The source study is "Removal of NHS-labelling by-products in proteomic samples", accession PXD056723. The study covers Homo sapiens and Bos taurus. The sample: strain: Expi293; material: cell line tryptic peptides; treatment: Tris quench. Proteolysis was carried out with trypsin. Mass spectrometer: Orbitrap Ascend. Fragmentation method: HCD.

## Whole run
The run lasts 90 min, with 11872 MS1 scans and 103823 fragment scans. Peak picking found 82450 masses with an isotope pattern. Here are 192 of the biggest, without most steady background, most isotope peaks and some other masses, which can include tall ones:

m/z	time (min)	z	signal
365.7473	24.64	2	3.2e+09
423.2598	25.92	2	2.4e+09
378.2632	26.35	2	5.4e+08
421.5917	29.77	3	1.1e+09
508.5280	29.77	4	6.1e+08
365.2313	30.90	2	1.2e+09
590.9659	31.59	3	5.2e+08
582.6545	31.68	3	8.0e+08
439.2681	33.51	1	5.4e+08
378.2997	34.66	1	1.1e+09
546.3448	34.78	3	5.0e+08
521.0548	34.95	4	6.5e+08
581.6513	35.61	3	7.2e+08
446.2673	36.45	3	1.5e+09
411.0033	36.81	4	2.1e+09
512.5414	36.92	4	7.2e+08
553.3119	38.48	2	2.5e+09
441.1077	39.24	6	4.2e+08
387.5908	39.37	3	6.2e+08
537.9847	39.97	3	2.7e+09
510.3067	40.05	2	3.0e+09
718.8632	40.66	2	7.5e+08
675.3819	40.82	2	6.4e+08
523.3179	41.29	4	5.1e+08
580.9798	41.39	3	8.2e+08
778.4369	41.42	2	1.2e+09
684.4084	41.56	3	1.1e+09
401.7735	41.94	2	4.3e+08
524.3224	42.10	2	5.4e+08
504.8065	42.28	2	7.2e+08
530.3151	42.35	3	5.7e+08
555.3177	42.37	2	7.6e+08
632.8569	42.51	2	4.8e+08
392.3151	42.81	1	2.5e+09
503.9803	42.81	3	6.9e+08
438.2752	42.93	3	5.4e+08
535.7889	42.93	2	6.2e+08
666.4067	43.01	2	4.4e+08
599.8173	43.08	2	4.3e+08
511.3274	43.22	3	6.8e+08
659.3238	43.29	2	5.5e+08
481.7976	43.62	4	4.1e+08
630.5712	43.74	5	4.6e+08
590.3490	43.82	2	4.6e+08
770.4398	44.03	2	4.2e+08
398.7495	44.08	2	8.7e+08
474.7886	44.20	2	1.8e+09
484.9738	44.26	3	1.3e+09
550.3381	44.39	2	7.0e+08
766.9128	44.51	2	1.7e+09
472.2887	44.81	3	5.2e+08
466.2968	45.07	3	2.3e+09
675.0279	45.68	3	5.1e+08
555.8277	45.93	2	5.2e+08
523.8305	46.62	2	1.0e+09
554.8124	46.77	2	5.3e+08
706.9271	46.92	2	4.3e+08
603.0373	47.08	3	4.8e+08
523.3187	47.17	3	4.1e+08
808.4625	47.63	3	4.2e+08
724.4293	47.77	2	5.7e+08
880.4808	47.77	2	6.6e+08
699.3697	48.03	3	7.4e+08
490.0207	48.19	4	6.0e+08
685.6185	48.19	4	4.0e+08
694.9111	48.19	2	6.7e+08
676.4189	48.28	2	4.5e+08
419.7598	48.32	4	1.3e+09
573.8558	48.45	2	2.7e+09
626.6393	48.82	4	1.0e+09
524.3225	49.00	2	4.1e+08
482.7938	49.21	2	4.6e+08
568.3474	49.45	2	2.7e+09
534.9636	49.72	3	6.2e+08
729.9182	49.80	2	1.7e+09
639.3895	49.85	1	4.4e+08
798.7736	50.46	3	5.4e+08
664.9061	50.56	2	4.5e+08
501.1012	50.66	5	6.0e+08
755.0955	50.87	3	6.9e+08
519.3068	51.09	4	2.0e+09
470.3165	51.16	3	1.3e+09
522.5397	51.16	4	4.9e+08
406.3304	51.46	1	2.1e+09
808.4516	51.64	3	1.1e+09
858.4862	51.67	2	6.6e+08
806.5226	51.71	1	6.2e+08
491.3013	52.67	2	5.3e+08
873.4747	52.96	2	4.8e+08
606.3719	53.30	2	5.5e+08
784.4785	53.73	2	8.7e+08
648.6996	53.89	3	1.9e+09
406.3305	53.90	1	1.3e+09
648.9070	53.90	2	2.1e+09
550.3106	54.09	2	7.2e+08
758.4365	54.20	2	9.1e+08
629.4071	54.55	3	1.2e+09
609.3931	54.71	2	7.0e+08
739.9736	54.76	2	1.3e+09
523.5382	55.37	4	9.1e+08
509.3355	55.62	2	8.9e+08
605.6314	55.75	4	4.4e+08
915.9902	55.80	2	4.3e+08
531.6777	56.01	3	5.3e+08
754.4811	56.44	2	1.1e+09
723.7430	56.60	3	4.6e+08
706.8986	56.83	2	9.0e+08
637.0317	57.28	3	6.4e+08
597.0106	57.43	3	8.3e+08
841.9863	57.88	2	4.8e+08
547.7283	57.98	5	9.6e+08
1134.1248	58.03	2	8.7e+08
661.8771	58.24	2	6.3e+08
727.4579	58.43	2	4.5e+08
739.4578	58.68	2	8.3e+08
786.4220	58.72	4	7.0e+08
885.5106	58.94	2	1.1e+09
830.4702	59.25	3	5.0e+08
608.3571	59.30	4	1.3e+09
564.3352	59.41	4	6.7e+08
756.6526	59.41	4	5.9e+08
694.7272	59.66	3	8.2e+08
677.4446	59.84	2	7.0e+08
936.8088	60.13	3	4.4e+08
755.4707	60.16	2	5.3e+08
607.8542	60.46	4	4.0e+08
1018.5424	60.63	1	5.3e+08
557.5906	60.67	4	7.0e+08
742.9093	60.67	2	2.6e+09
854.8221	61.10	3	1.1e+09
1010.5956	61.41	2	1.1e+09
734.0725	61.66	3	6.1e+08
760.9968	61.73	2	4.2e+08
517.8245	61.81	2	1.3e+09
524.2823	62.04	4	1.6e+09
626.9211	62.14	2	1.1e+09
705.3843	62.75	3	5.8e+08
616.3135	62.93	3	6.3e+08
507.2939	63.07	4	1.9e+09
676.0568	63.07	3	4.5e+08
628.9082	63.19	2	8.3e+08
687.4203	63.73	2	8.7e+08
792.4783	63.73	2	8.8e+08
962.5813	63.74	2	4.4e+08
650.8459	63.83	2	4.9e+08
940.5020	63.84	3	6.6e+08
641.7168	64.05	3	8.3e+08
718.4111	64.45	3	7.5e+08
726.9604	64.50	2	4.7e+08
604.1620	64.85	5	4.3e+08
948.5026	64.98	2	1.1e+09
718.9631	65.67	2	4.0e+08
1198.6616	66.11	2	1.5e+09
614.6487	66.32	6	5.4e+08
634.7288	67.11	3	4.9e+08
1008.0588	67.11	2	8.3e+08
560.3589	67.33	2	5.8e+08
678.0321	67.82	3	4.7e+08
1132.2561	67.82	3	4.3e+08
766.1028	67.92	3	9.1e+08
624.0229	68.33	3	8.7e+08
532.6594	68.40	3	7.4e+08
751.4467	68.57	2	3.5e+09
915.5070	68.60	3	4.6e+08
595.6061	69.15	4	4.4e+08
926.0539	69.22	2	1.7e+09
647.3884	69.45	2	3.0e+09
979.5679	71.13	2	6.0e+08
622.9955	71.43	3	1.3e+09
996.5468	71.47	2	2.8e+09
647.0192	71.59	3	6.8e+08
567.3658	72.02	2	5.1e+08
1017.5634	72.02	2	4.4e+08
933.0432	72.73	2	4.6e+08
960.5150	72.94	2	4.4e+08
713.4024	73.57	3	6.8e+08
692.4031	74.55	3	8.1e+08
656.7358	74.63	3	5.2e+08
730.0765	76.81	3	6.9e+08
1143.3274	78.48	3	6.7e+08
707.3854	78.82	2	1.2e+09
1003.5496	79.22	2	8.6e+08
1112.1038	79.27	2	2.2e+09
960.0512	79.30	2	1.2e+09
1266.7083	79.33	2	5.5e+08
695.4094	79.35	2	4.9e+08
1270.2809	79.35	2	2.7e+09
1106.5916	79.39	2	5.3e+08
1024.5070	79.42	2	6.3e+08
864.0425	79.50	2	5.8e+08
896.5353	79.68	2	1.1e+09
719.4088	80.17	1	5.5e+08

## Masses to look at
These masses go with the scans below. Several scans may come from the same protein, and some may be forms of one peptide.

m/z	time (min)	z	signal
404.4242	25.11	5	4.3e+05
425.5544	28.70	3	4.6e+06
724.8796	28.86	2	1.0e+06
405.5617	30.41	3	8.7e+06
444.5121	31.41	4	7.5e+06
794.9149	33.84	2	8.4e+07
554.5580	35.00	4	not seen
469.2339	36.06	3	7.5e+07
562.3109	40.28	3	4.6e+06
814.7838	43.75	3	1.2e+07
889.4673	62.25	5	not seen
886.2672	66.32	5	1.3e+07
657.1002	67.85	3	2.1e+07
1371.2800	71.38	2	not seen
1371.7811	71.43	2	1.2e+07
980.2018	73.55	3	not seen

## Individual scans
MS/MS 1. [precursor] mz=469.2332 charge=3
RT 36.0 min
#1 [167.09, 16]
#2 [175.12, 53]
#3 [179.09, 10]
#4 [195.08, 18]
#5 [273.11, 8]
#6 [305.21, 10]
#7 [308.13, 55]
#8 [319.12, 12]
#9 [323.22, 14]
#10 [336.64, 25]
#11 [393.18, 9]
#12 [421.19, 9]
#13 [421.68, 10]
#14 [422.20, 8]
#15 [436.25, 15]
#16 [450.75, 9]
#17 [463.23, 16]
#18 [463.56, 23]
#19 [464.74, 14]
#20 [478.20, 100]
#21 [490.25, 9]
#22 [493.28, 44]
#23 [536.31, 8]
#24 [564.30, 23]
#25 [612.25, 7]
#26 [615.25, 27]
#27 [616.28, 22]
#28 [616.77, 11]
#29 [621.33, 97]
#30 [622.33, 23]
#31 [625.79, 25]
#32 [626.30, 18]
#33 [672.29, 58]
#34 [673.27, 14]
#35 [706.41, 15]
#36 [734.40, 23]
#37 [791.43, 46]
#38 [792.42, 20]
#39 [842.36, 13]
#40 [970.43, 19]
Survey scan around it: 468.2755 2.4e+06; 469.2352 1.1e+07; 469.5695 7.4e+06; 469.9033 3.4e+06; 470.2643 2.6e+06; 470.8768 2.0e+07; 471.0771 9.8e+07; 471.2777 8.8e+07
Proposed peptide: [TMTpro]-MGAGLGHGMDR (prob. 0.99)
What each peak is: 167.09 int GH-CO | 175.12 y1 | 195.08 int GH | 273.11 y2-NH3 | 305.21 tag ion | 308.13 y5++ | 336.64 y6++ | 393.18 y7++ | 421.19 y3 | 436.25 b1 | 463.23 precursor-H2O+++ | 463.56 precursor-NH3+++ | 464.74 b7++ | 478.20 y4 | 493.28 b2 | 536.31 a3 | 564.30 b3 | 615.25 y5 | 616.28 b10++ | 621.33 b4 | 672.29 y6 | 706.41 a5 | 734.40 b5 | 791.43 b6 | 970.43 y10

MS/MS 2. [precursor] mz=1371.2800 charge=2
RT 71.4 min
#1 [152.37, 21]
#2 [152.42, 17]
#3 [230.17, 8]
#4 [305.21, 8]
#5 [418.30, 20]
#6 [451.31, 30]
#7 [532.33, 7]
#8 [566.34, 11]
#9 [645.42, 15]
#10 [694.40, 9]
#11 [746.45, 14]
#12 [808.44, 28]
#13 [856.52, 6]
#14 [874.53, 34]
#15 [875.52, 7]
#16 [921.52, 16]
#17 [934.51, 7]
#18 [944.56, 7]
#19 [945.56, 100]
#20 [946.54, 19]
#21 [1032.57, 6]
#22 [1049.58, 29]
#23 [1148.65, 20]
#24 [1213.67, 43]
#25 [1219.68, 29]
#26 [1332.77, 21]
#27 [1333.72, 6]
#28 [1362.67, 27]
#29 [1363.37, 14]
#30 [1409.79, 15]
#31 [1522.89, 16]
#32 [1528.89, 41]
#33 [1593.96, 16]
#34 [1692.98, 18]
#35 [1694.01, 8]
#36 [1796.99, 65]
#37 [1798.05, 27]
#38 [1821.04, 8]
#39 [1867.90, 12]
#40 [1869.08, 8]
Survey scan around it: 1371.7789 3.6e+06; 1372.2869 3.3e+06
Proposed peptide: [TMTpro]-LGGLTQAPGNPVLAVQINQDK[TMTpro] (prob. 0.99)
What each peak is: 305.21 tag ion | 418.30 b1 | 451.31 y1 | 532.33 b3 | 566.34 y2 | 645.42 b4 | 694.40 y3 | 808.44 y4 | 856.52 b6-H2O | 874.53 b6 | 921.52 y5 | 934.51 y15++ | 945.56 b7 | 1049.58 y6 | 1148.65 y7 | 1213.67 b10 | 1219.68 y8 | 1332.77 y9 | 1409.79 b12 | 1522.89 b13 | 1528.89 y11 | 1692.98 b15 | 1796.99 y14 | 1821.04 b16

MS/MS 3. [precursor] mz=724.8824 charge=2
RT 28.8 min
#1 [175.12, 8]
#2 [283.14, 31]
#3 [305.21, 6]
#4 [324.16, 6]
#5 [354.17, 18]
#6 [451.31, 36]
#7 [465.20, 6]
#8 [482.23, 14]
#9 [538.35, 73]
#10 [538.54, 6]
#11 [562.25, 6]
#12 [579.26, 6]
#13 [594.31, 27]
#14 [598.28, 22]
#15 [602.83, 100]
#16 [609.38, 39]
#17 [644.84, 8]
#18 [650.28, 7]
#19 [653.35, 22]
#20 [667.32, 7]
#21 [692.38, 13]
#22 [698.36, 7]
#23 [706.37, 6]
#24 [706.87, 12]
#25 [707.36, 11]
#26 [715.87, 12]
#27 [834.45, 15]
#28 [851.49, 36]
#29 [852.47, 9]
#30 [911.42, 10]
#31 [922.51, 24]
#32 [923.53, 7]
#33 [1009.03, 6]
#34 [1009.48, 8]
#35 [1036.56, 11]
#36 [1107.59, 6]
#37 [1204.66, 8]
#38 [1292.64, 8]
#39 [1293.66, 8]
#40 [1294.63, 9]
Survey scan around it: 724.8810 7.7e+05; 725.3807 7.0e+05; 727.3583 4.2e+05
Proposed peptide: [Acetyl]-TTPANAQNASK[TMTpro] (prob. 0.99)
What each peak is: 283.14 int PAN | 305.21 tag ion | 324.16 b3-H2O | 354.17 int PANA | 451.31 y1 | 482.23 int PANAQ | 538.35 y2 | 594.31 y9-NH3++ | 598.28 b6 | 602.83 y9++ | 609.38 y3 | 644.84 y10-NH3++ | 653.35 y10++ | 715.87 precursor-H2O++ | 834.45 y5-NH3 | 851.49 y5 | 911.42 b9 | 922.51 y6 | 1036.56 y7 | 1107.59 y8 | 1204.66 y9

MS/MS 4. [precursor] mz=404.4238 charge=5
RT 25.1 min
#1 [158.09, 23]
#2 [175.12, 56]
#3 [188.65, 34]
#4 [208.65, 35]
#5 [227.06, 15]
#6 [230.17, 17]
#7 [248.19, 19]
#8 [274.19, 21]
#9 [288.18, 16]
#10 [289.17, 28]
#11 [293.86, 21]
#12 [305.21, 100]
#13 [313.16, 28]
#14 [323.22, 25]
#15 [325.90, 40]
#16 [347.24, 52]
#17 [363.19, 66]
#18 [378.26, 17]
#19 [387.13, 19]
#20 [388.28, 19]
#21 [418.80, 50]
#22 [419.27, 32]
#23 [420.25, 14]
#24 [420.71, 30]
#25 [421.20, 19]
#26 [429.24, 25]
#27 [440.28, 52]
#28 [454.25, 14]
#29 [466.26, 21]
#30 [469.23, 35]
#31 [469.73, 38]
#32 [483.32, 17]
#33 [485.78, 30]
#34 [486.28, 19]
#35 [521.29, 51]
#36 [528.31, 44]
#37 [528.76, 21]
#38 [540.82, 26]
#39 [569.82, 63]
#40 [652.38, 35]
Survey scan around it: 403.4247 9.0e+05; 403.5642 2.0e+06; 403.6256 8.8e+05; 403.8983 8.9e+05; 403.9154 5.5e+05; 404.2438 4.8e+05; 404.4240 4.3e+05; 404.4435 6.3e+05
Proposed peptide: [TMTpro]-VK[TMTpro]EDPDGEHARR selected as M+1 (prob. 0.99)
What each peak is: 158.09 y1-NH3 | 175.12 y1 | 313.16 y8+++ | 363.19 y6++ | 418.80 b2++ | 420.71 y7++ | 469.23 y8++ | 469.73 y8++ 13C | 483.32 b3++ | 540.82 b4++

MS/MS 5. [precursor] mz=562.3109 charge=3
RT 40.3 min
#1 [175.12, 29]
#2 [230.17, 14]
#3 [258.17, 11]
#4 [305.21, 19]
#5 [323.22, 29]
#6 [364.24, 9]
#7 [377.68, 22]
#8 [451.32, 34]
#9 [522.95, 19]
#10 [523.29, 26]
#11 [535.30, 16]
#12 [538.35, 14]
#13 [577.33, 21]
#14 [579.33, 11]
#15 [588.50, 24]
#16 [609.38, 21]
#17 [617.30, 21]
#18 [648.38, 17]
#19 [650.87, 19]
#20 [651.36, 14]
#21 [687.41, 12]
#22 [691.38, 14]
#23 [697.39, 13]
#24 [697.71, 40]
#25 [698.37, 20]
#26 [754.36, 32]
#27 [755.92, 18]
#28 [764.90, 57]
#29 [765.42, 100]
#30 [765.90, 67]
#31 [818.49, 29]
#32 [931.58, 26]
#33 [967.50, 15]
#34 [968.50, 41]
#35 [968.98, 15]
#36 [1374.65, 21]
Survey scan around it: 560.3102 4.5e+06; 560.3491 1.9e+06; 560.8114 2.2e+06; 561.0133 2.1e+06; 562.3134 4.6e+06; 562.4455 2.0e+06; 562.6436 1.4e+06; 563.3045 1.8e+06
Proposed peptide: [TMTpro]-TEIVALHAQQDR (prob. 0.99)
What each peak is: 175.12 y1 | 305.21 tag ion | 535.30 b2 | 617.30 y5 | 648.38 b3 | 754.36 y6 | 755.92 b11++ | 818.49 b5 | 931.58 b6

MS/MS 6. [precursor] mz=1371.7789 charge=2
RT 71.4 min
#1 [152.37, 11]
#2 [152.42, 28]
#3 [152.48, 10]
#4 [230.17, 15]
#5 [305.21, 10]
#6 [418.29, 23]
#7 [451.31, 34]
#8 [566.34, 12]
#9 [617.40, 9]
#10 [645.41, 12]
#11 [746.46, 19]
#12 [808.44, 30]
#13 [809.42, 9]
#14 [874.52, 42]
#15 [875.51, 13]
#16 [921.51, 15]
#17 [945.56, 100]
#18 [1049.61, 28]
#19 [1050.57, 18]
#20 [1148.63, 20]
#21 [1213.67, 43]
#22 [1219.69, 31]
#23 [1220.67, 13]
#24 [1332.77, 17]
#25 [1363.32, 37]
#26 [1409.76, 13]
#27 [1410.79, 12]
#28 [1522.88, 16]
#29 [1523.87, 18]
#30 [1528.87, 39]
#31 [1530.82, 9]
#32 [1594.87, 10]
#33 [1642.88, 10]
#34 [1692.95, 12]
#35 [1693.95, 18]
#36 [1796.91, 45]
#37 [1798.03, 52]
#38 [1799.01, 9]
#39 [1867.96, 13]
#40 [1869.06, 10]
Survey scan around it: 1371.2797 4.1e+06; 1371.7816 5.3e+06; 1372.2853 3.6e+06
Proposed peptide: [TMTpro]-LGGLTQAPGNPVLAVQINQDK[TMTpro] selected as M+1 (prob. 0.85)
What each peak is: 305.21 tag ion | 418.29 b1 | 451.31 y1 | 566.34 y2 | 645.41 b4 | 746.46 b5 | 808.44 y4 | 874.52 b6 | 921.51 y5 | 945.56 b7 | 1148.63 y7 | 1213.67 b10 | 1219.69 y8 | 1332.77 y9 | 1522.88 b13 | 1523.87 b13 13C | 1528.87 y11 | 1692.95 b15 | 1693.95 b15 13C

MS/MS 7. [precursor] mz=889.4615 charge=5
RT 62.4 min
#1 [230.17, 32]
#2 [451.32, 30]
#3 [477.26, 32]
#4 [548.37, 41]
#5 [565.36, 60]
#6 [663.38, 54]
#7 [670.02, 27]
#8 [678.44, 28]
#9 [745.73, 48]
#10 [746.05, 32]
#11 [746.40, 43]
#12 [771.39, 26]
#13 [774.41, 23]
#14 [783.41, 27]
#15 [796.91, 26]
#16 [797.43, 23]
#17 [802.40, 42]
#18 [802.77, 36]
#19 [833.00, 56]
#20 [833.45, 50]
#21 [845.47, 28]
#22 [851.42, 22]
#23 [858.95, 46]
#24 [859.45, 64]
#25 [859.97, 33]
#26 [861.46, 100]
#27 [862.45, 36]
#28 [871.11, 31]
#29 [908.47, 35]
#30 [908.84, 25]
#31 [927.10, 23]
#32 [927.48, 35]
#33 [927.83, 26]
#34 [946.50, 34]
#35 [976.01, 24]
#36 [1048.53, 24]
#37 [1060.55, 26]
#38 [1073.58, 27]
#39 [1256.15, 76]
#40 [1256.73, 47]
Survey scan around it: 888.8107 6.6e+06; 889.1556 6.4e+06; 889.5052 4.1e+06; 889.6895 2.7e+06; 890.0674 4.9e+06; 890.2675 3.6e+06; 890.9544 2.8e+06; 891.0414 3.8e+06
Proposed peptide: [TMTpro]-GDFFPPERPQQLPHGLGGIGM[Oxidation]GLGPGGQPIDANHLNK[TMTpro] (prob. 0.90)
What each peak is: 451.32 y1 | 477.26 b2 | 565.36 y2 | 663.38 y9++ | 670.02 b15+++ | 678.44 y3 | 745.73 b18+++ | 771.39 b4 | 783.41 b19+++ | 802.40 b11++ | 851.42 b21+++ | 858.95 b12++ | 859.45 b12++ 13C | 861.46 y14++ | 946.50 y16++ | 976.01 b14++ | 1048.53 y18++

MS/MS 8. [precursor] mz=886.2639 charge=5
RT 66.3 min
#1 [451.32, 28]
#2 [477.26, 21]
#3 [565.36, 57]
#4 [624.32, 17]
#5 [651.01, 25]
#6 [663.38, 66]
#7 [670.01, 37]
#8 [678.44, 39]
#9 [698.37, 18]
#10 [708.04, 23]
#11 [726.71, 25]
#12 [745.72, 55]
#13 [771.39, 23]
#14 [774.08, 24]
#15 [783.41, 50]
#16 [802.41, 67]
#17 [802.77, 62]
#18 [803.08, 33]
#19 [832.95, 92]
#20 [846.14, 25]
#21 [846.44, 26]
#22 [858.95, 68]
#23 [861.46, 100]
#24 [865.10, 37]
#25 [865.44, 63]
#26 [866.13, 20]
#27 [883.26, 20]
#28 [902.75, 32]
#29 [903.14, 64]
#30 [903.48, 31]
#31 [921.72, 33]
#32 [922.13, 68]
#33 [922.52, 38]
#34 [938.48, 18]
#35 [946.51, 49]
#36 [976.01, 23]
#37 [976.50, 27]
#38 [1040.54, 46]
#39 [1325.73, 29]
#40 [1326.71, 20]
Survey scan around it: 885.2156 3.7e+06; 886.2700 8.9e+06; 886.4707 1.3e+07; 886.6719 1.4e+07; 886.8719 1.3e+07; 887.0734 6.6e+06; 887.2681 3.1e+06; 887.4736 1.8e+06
Against scan 7, the neutral mass is about 15.99 Da lighter. The peaks in common include that scan's b18+++, b19+++, y1, y2, y3, y9++, y14++ and y16++. Shifted by that mass, divided by the ion's charge: that scan's y18++ to 1040.54.
Proposed peptide: [TMTpro]-GDFFPPERPQQLPHGLGGIGMGLGPGGQPIDANHLNK[TMTpro] (prob. 0.99)
What each peak is: 451.32 y1 | 477.26 b2 | 565.36 y2 | 624.32 b3 | 651.01 b14+++ | 663.38 y9++ | 670.01 b15+++ | 678.44 y3 | 726.71 b17+++ | 745.72 b18+++ | 771.39 b4 | 783.41 b19+++ | 802.41 b11++ | 832.95 y13++ | 858.95 b12++ | 861.46 y14++ | 865.10 b22+++ | 865.44 b22+++ 13C | 946.51 y16++ | 976.01 b14++ | 1040.54 y18++ | 1325.73 y9

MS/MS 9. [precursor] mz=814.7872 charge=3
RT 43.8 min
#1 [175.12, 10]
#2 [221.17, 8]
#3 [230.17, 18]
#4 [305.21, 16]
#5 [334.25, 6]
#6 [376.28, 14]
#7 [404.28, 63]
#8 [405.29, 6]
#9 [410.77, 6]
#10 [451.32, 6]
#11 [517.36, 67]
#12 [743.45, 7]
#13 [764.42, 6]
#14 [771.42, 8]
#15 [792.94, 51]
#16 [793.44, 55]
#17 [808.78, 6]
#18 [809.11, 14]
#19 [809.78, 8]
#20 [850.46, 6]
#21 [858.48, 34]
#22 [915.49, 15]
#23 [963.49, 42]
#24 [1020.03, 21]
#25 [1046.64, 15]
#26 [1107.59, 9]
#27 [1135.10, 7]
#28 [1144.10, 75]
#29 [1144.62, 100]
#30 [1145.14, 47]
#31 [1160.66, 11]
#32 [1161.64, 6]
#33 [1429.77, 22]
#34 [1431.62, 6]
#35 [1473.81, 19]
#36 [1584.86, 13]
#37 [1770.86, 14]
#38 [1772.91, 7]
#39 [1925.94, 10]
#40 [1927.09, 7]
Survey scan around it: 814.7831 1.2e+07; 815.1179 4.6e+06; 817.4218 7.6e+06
Proposed peptide: [TMTpro]-VIPEDGPAAQNPENVK[TMTpro]R (prob. 0.99)
What each peak is: 175.12 y1 | 305.21 tag ion | 376.28 a1 | 404.28 b1 | 410.77 y4++ | 517.36 b2 | 743.45 b4 | 764.42 y11++ | 792.94 y12++ | 793.44 y12++ 13C | 808.78 precursor-H2O+++ | 809.11 precursor-NH3+++ | 850.46 y13++ | 858.48 b5 | 915.49 b6 | 963.49 y15++ | 1020.03 y16++ | 1160.66 y7 | 1584.86 y12

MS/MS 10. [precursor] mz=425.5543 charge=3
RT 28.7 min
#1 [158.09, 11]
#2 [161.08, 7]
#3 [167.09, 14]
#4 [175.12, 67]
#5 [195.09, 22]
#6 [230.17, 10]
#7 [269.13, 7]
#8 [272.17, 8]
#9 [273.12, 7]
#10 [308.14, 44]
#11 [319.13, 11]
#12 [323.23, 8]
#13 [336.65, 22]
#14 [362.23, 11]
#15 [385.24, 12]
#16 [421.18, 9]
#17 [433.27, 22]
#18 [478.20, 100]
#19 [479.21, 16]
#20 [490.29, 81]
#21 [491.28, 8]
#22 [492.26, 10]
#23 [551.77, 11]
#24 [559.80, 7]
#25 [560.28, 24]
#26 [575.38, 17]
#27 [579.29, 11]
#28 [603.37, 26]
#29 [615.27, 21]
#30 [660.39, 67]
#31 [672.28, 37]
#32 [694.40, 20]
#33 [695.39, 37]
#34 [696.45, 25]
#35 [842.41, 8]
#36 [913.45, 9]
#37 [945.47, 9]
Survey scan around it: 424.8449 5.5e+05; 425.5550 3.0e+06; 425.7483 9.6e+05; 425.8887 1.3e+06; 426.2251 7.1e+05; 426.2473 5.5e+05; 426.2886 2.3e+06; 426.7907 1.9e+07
Relative to scan 1, the neutral mass is about 131.04 Da lighter. The peaks in common include that scan's y1, y4, y5, y5++, y6 and y6++. Moved by the same mass: that scan's b2 to 362.23 (b1 here), b3 to 433.27 (b2 here), b4 to 490.29 (b3 here), b5 to 603.37 (b4 here), b6 to 660.39 (b5 here).
Proposed peptide: [TMTpro]-GAGLGHGMDR (prob. 0.99)
What each peak is: 158.09 y1-NH3 | 175.12 y1 | 273.12 y2-NH3 | 308.14 y5++ | 336.65 y6++ | 362.23 b1 | 421.18 y3 | 433.27 b2 | 478.20 y4 | 490.29 b3 | 575.38 a4 | 603.37 b4 | 615.27 y5 | 660.39 b5 | 672.28 y6 | 842.41 y8

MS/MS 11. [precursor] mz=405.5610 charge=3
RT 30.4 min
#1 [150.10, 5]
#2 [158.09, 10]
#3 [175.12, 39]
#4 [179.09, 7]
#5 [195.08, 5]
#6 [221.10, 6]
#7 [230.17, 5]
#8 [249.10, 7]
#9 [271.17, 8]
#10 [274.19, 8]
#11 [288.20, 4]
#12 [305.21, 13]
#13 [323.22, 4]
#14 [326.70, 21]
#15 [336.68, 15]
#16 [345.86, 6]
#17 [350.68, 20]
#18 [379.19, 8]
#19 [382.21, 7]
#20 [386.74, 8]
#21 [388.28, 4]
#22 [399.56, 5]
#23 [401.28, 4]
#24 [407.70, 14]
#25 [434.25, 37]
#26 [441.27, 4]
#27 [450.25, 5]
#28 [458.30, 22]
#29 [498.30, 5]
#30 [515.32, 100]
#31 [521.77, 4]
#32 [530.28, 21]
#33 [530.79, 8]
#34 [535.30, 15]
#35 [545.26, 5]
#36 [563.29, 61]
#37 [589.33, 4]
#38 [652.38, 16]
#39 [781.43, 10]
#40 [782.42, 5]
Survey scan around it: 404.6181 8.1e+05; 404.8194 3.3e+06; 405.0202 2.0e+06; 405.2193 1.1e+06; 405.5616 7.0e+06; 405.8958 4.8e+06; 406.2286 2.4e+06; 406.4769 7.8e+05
Proposed peptide: [TMTpro]-EEHGGLIR (prob. 0.99)
What each peak is: 158.09 y1-NH3 | 175.12 y1 | 195.08 int HG | 271.17 y2-NH3 | 288.20 y2 | 305.21 tag ion | 326.70 y6++ | 350.68 b3++ | 379.19 b4++ | 382.21 y7-H2O++ | 399.56 precursor-H2O+++ | 407.70 b5++ | 434.25 b1 | 441.27 y4-NH3 | 458.30 y4 | 498.30 y5-NH3 | 515.32 y5 | 535.30 a2 | 563.29 b2 | 652.38 y6 | 781.43 y7

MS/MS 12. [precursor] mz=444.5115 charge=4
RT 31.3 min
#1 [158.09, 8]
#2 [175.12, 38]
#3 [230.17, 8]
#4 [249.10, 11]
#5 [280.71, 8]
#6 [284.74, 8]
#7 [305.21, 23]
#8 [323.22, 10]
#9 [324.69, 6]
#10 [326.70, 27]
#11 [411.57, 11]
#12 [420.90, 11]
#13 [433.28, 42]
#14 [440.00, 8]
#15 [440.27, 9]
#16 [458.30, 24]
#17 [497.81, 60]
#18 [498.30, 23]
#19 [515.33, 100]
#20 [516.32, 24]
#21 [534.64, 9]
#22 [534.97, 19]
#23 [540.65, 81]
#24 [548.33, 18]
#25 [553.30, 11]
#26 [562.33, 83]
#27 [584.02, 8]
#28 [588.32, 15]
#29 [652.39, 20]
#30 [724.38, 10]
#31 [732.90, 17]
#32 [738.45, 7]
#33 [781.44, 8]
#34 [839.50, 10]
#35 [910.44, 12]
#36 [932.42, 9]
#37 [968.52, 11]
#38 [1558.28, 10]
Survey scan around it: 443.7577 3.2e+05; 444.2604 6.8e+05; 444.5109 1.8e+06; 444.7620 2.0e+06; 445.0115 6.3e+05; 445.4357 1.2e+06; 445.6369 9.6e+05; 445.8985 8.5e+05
Relative to scan 11, this peptide measures about 560.36 Da heavier. The peaks in common include scan 11's y1, y4, y5, y6, y6++ and y7.
Proposed peptide: [TMTpro]-GAK[TMTpro]EEHGGLIR (prob. 0.99)
What each peak is: 158.09 y1-NH3 | 175.12 y1 | 305.21 tag ion | 326.70 y6++ | 420.90 b6+++ | 433.28 b3++ | 440.27 precursor-NH3++++ | 458.30 y4 | 497.81 b4++ | 498.30 y5-NH3 | 515.33 y5 | 562.33 b5++ | 652.39 y6 | 781.44 y7

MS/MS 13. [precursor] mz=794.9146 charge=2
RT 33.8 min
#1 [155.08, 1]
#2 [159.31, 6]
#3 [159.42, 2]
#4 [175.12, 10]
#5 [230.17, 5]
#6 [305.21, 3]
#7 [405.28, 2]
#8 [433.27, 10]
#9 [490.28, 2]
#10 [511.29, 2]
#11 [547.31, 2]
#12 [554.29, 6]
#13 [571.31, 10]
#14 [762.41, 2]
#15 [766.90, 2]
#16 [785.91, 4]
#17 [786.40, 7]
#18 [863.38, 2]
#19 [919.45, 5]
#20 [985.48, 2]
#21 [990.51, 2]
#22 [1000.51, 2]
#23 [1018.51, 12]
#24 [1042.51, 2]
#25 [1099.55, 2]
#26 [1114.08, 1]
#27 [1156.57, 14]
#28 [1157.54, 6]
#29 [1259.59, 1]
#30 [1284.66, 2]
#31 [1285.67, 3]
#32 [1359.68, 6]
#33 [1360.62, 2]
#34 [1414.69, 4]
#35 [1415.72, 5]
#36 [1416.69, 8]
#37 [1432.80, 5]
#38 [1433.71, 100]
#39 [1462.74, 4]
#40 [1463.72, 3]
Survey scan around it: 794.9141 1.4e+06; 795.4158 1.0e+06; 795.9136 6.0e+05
Proposed peptide: [TMTpro]-QGGGGGGGSVPGIER (prob. 0.99)
What each peak is: 175.12 y1 | 305.21 tag ion | 405.28 a1 | 433.27 b1 | 490.28 b2 | 547.31 b3 | 554.29 y5-NH3 | 571.31 y5 | 785.91 precursor-H2O++ | 786.40 precursor-NH3++ | 919.45 b9 | 985.48 y11 | 990.51 a10 | 1000.51 b10-H2O | 1018.51 b10 | 1042.51 y12 | 1099.55 y13 | 1156.57 y14 | 1285.67 b13 | 1414.69 b14

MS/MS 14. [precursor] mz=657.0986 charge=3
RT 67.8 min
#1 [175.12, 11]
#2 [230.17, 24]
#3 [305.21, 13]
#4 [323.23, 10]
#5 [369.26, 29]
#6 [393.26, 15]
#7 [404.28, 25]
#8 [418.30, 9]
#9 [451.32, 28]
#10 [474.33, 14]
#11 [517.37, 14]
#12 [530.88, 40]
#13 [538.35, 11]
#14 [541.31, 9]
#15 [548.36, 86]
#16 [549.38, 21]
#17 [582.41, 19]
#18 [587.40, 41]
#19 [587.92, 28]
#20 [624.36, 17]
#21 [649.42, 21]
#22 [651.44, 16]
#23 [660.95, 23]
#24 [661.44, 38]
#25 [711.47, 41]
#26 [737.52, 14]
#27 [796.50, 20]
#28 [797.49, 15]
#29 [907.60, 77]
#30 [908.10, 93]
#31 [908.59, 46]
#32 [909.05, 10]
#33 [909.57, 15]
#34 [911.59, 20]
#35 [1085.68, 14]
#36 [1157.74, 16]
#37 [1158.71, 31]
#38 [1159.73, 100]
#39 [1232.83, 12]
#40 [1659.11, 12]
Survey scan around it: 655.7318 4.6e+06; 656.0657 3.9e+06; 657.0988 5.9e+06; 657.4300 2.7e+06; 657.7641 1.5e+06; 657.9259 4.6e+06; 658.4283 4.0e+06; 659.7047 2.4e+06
Proposed peptide: [TMTpro]-K[TMTpro]PLIIFTPK[TMTpro] (prob. 0.99)
What each peak is: 369.26 b1++ | 451.32 y1 | 474.33 b3++ | 530.88 b4++ | 649.42 y3 | 651.44 precursor-NH3+++ | 660.95 b6++ | 711.47 b7++ | 737.52 b1 | 796.50 y4 | 909.57 y5

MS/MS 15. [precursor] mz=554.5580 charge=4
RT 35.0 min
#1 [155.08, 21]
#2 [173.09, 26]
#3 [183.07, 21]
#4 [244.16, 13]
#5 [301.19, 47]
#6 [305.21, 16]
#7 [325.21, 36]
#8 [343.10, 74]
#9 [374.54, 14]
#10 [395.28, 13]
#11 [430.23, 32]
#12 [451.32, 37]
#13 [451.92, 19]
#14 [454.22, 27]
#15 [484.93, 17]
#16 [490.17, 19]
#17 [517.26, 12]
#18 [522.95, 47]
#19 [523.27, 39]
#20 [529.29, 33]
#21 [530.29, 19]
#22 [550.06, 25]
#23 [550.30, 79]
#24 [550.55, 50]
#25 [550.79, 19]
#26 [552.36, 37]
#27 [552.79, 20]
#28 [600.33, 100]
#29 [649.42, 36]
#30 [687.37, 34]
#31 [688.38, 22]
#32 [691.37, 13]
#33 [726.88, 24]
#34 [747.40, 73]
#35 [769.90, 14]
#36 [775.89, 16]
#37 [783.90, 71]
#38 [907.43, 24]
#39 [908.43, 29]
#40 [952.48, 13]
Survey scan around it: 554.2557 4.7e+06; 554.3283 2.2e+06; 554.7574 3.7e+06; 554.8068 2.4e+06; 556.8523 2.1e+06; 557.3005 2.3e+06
Proposed peptide: [TMTpro]-RGGNRFEPYANPTK[TMTpro] (prob. 0.90)
What each peak is: 305.21 tag ion | 325.21 y3++ | 374.54 b7+++ | 451.32 y1 | 484.93 b10+++ | 522.95 b11+++ | 550.06 precursor-H2O++++ | 550.30 precursor-NH3++++ | 550.55 precursor-NH3++++ 13C | 552.36 y2 | 552.79 b7-NH3++ | 649.42 y3 | 691.37 b9++ | 726.88 b10++ | 783.90 b11++

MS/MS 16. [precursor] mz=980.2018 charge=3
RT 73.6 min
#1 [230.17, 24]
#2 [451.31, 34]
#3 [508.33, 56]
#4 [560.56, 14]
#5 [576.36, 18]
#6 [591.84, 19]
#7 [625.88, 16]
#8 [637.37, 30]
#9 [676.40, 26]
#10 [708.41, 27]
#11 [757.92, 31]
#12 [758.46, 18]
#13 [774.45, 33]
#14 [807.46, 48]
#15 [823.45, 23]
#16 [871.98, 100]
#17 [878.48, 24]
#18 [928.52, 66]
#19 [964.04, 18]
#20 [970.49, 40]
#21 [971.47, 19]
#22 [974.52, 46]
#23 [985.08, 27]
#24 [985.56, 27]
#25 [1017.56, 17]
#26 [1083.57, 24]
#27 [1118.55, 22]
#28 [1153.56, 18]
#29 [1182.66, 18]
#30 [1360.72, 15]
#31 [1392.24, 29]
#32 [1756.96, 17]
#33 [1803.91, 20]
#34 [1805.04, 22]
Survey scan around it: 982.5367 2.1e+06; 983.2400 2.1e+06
Proposed peptide: [TMTpro]-EK[TMTpro]VGEVTYVELLM[Oxidation]DAEGK[TMTpro] (prob. 0.99)
What each peak is: 451.31 y1 | 508.33 y2 | 576.36 b5++ | 625.88 b6++ | 637.37 y3 | 676.40 b7++ | 708.41 y4 | 757.92 b8++ | 807.46 b9++ | 823.45 y5 | 871.98 b10++ | 928.52 b11++ | 970.49 y6 | 974.52 precursor-NH3+++ | 985.08 b12++ | 1083.57 y7

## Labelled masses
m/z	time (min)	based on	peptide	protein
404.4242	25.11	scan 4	[TMTpro]-VK[TMTpro]EDPDGEHARR selected as M+1	HNRNPM
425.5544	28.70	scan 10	[TMTpro]-GAGLGHGMDR	HNRNPM
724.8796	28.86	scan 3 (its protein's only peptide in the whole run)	[Acetyl]-TTPANAQNASK[TMTpro]	RING1 (rests on one peptide)
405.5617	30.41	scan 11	[TMTpro]-EEHGGLIR	U2AF2
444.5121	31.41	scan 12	[TMTpro]-GAK[TMTpro]EEHGGLIR	U2AF2
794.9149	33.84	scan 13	[TMTpro]-QGGGGGGGSVPGIER	HNRNPM
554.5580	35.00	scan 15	[TMTpro]-RGGNRFEPYANPTK[TMTpro]	HNRNPM
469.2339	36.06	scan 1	[TMTpro]-MGAGLGHGMDR	HNRNPM
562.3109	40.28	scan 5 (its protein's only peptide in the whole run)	[TMTpro]-TEIVALHAQQDR	MCUR1 (rests on one peptide)
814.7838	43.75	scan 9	[TMTpro]-VIPEDGPAAQNPENVK[TMTpro]R	OGDH
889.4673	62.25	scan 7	[TMTpro]-GDFFPPERPQQLPHGLGGIGM[Oxidation]GLGPGGQPIDANHLNK[TMTpro]	HNRNPM
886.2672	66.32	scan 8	[TMTpro]-GDFFPPERPQQLPHGLGGIGMGLGPGGQPIDANHLNK[TMTpro]	HNRNPM
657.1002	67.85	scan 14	[TMTpro]-K[TMTpro]PLIIFTPK[TMTpro]	OGDH (or a close relative)
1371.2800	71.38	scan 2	[TMTpro]-LGGLTQAPGNPVLAVQINQDK[TMTpro]	U2AF2
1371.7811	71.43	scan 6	[TMTpro]-LGGLTQAPGNPVLAVQINQDK[TMTpro] selected as M+1	U2AF2
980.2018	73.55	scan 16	[TMTpro]-EK[TMTpro]VGEVTYVELLM[Oxidation]DAEGK[TMTpro]	HNRNPM

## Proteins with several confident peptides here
- Scans 1, 4, 7, 8, 10, 13, 15 and 16: 7 peptides of Heterogeneous nuclear ribonucleoprotein M (HNRNPM, P52272). These scans cover residues 56-69, 93-110, 144-155, 286-322, 389-403 and 419-429 of its 730 residues.
- Scans 2, 6, 11 and 12: 3 peptides of Splicing factor U2AF 65 kDa subunit (U2AF2, P26368). These scans cover residues 68-78 and 175-195 of its 475 residues.
- Scans 9 and 14: 2 peptides of 2-oxoglutarate dehydrogenase complex component E1 (OGDH, Q02218). These scans cover residues 852-860 and 884-900 of its 1023 residues. 1 of the peptides could also come from a close relative.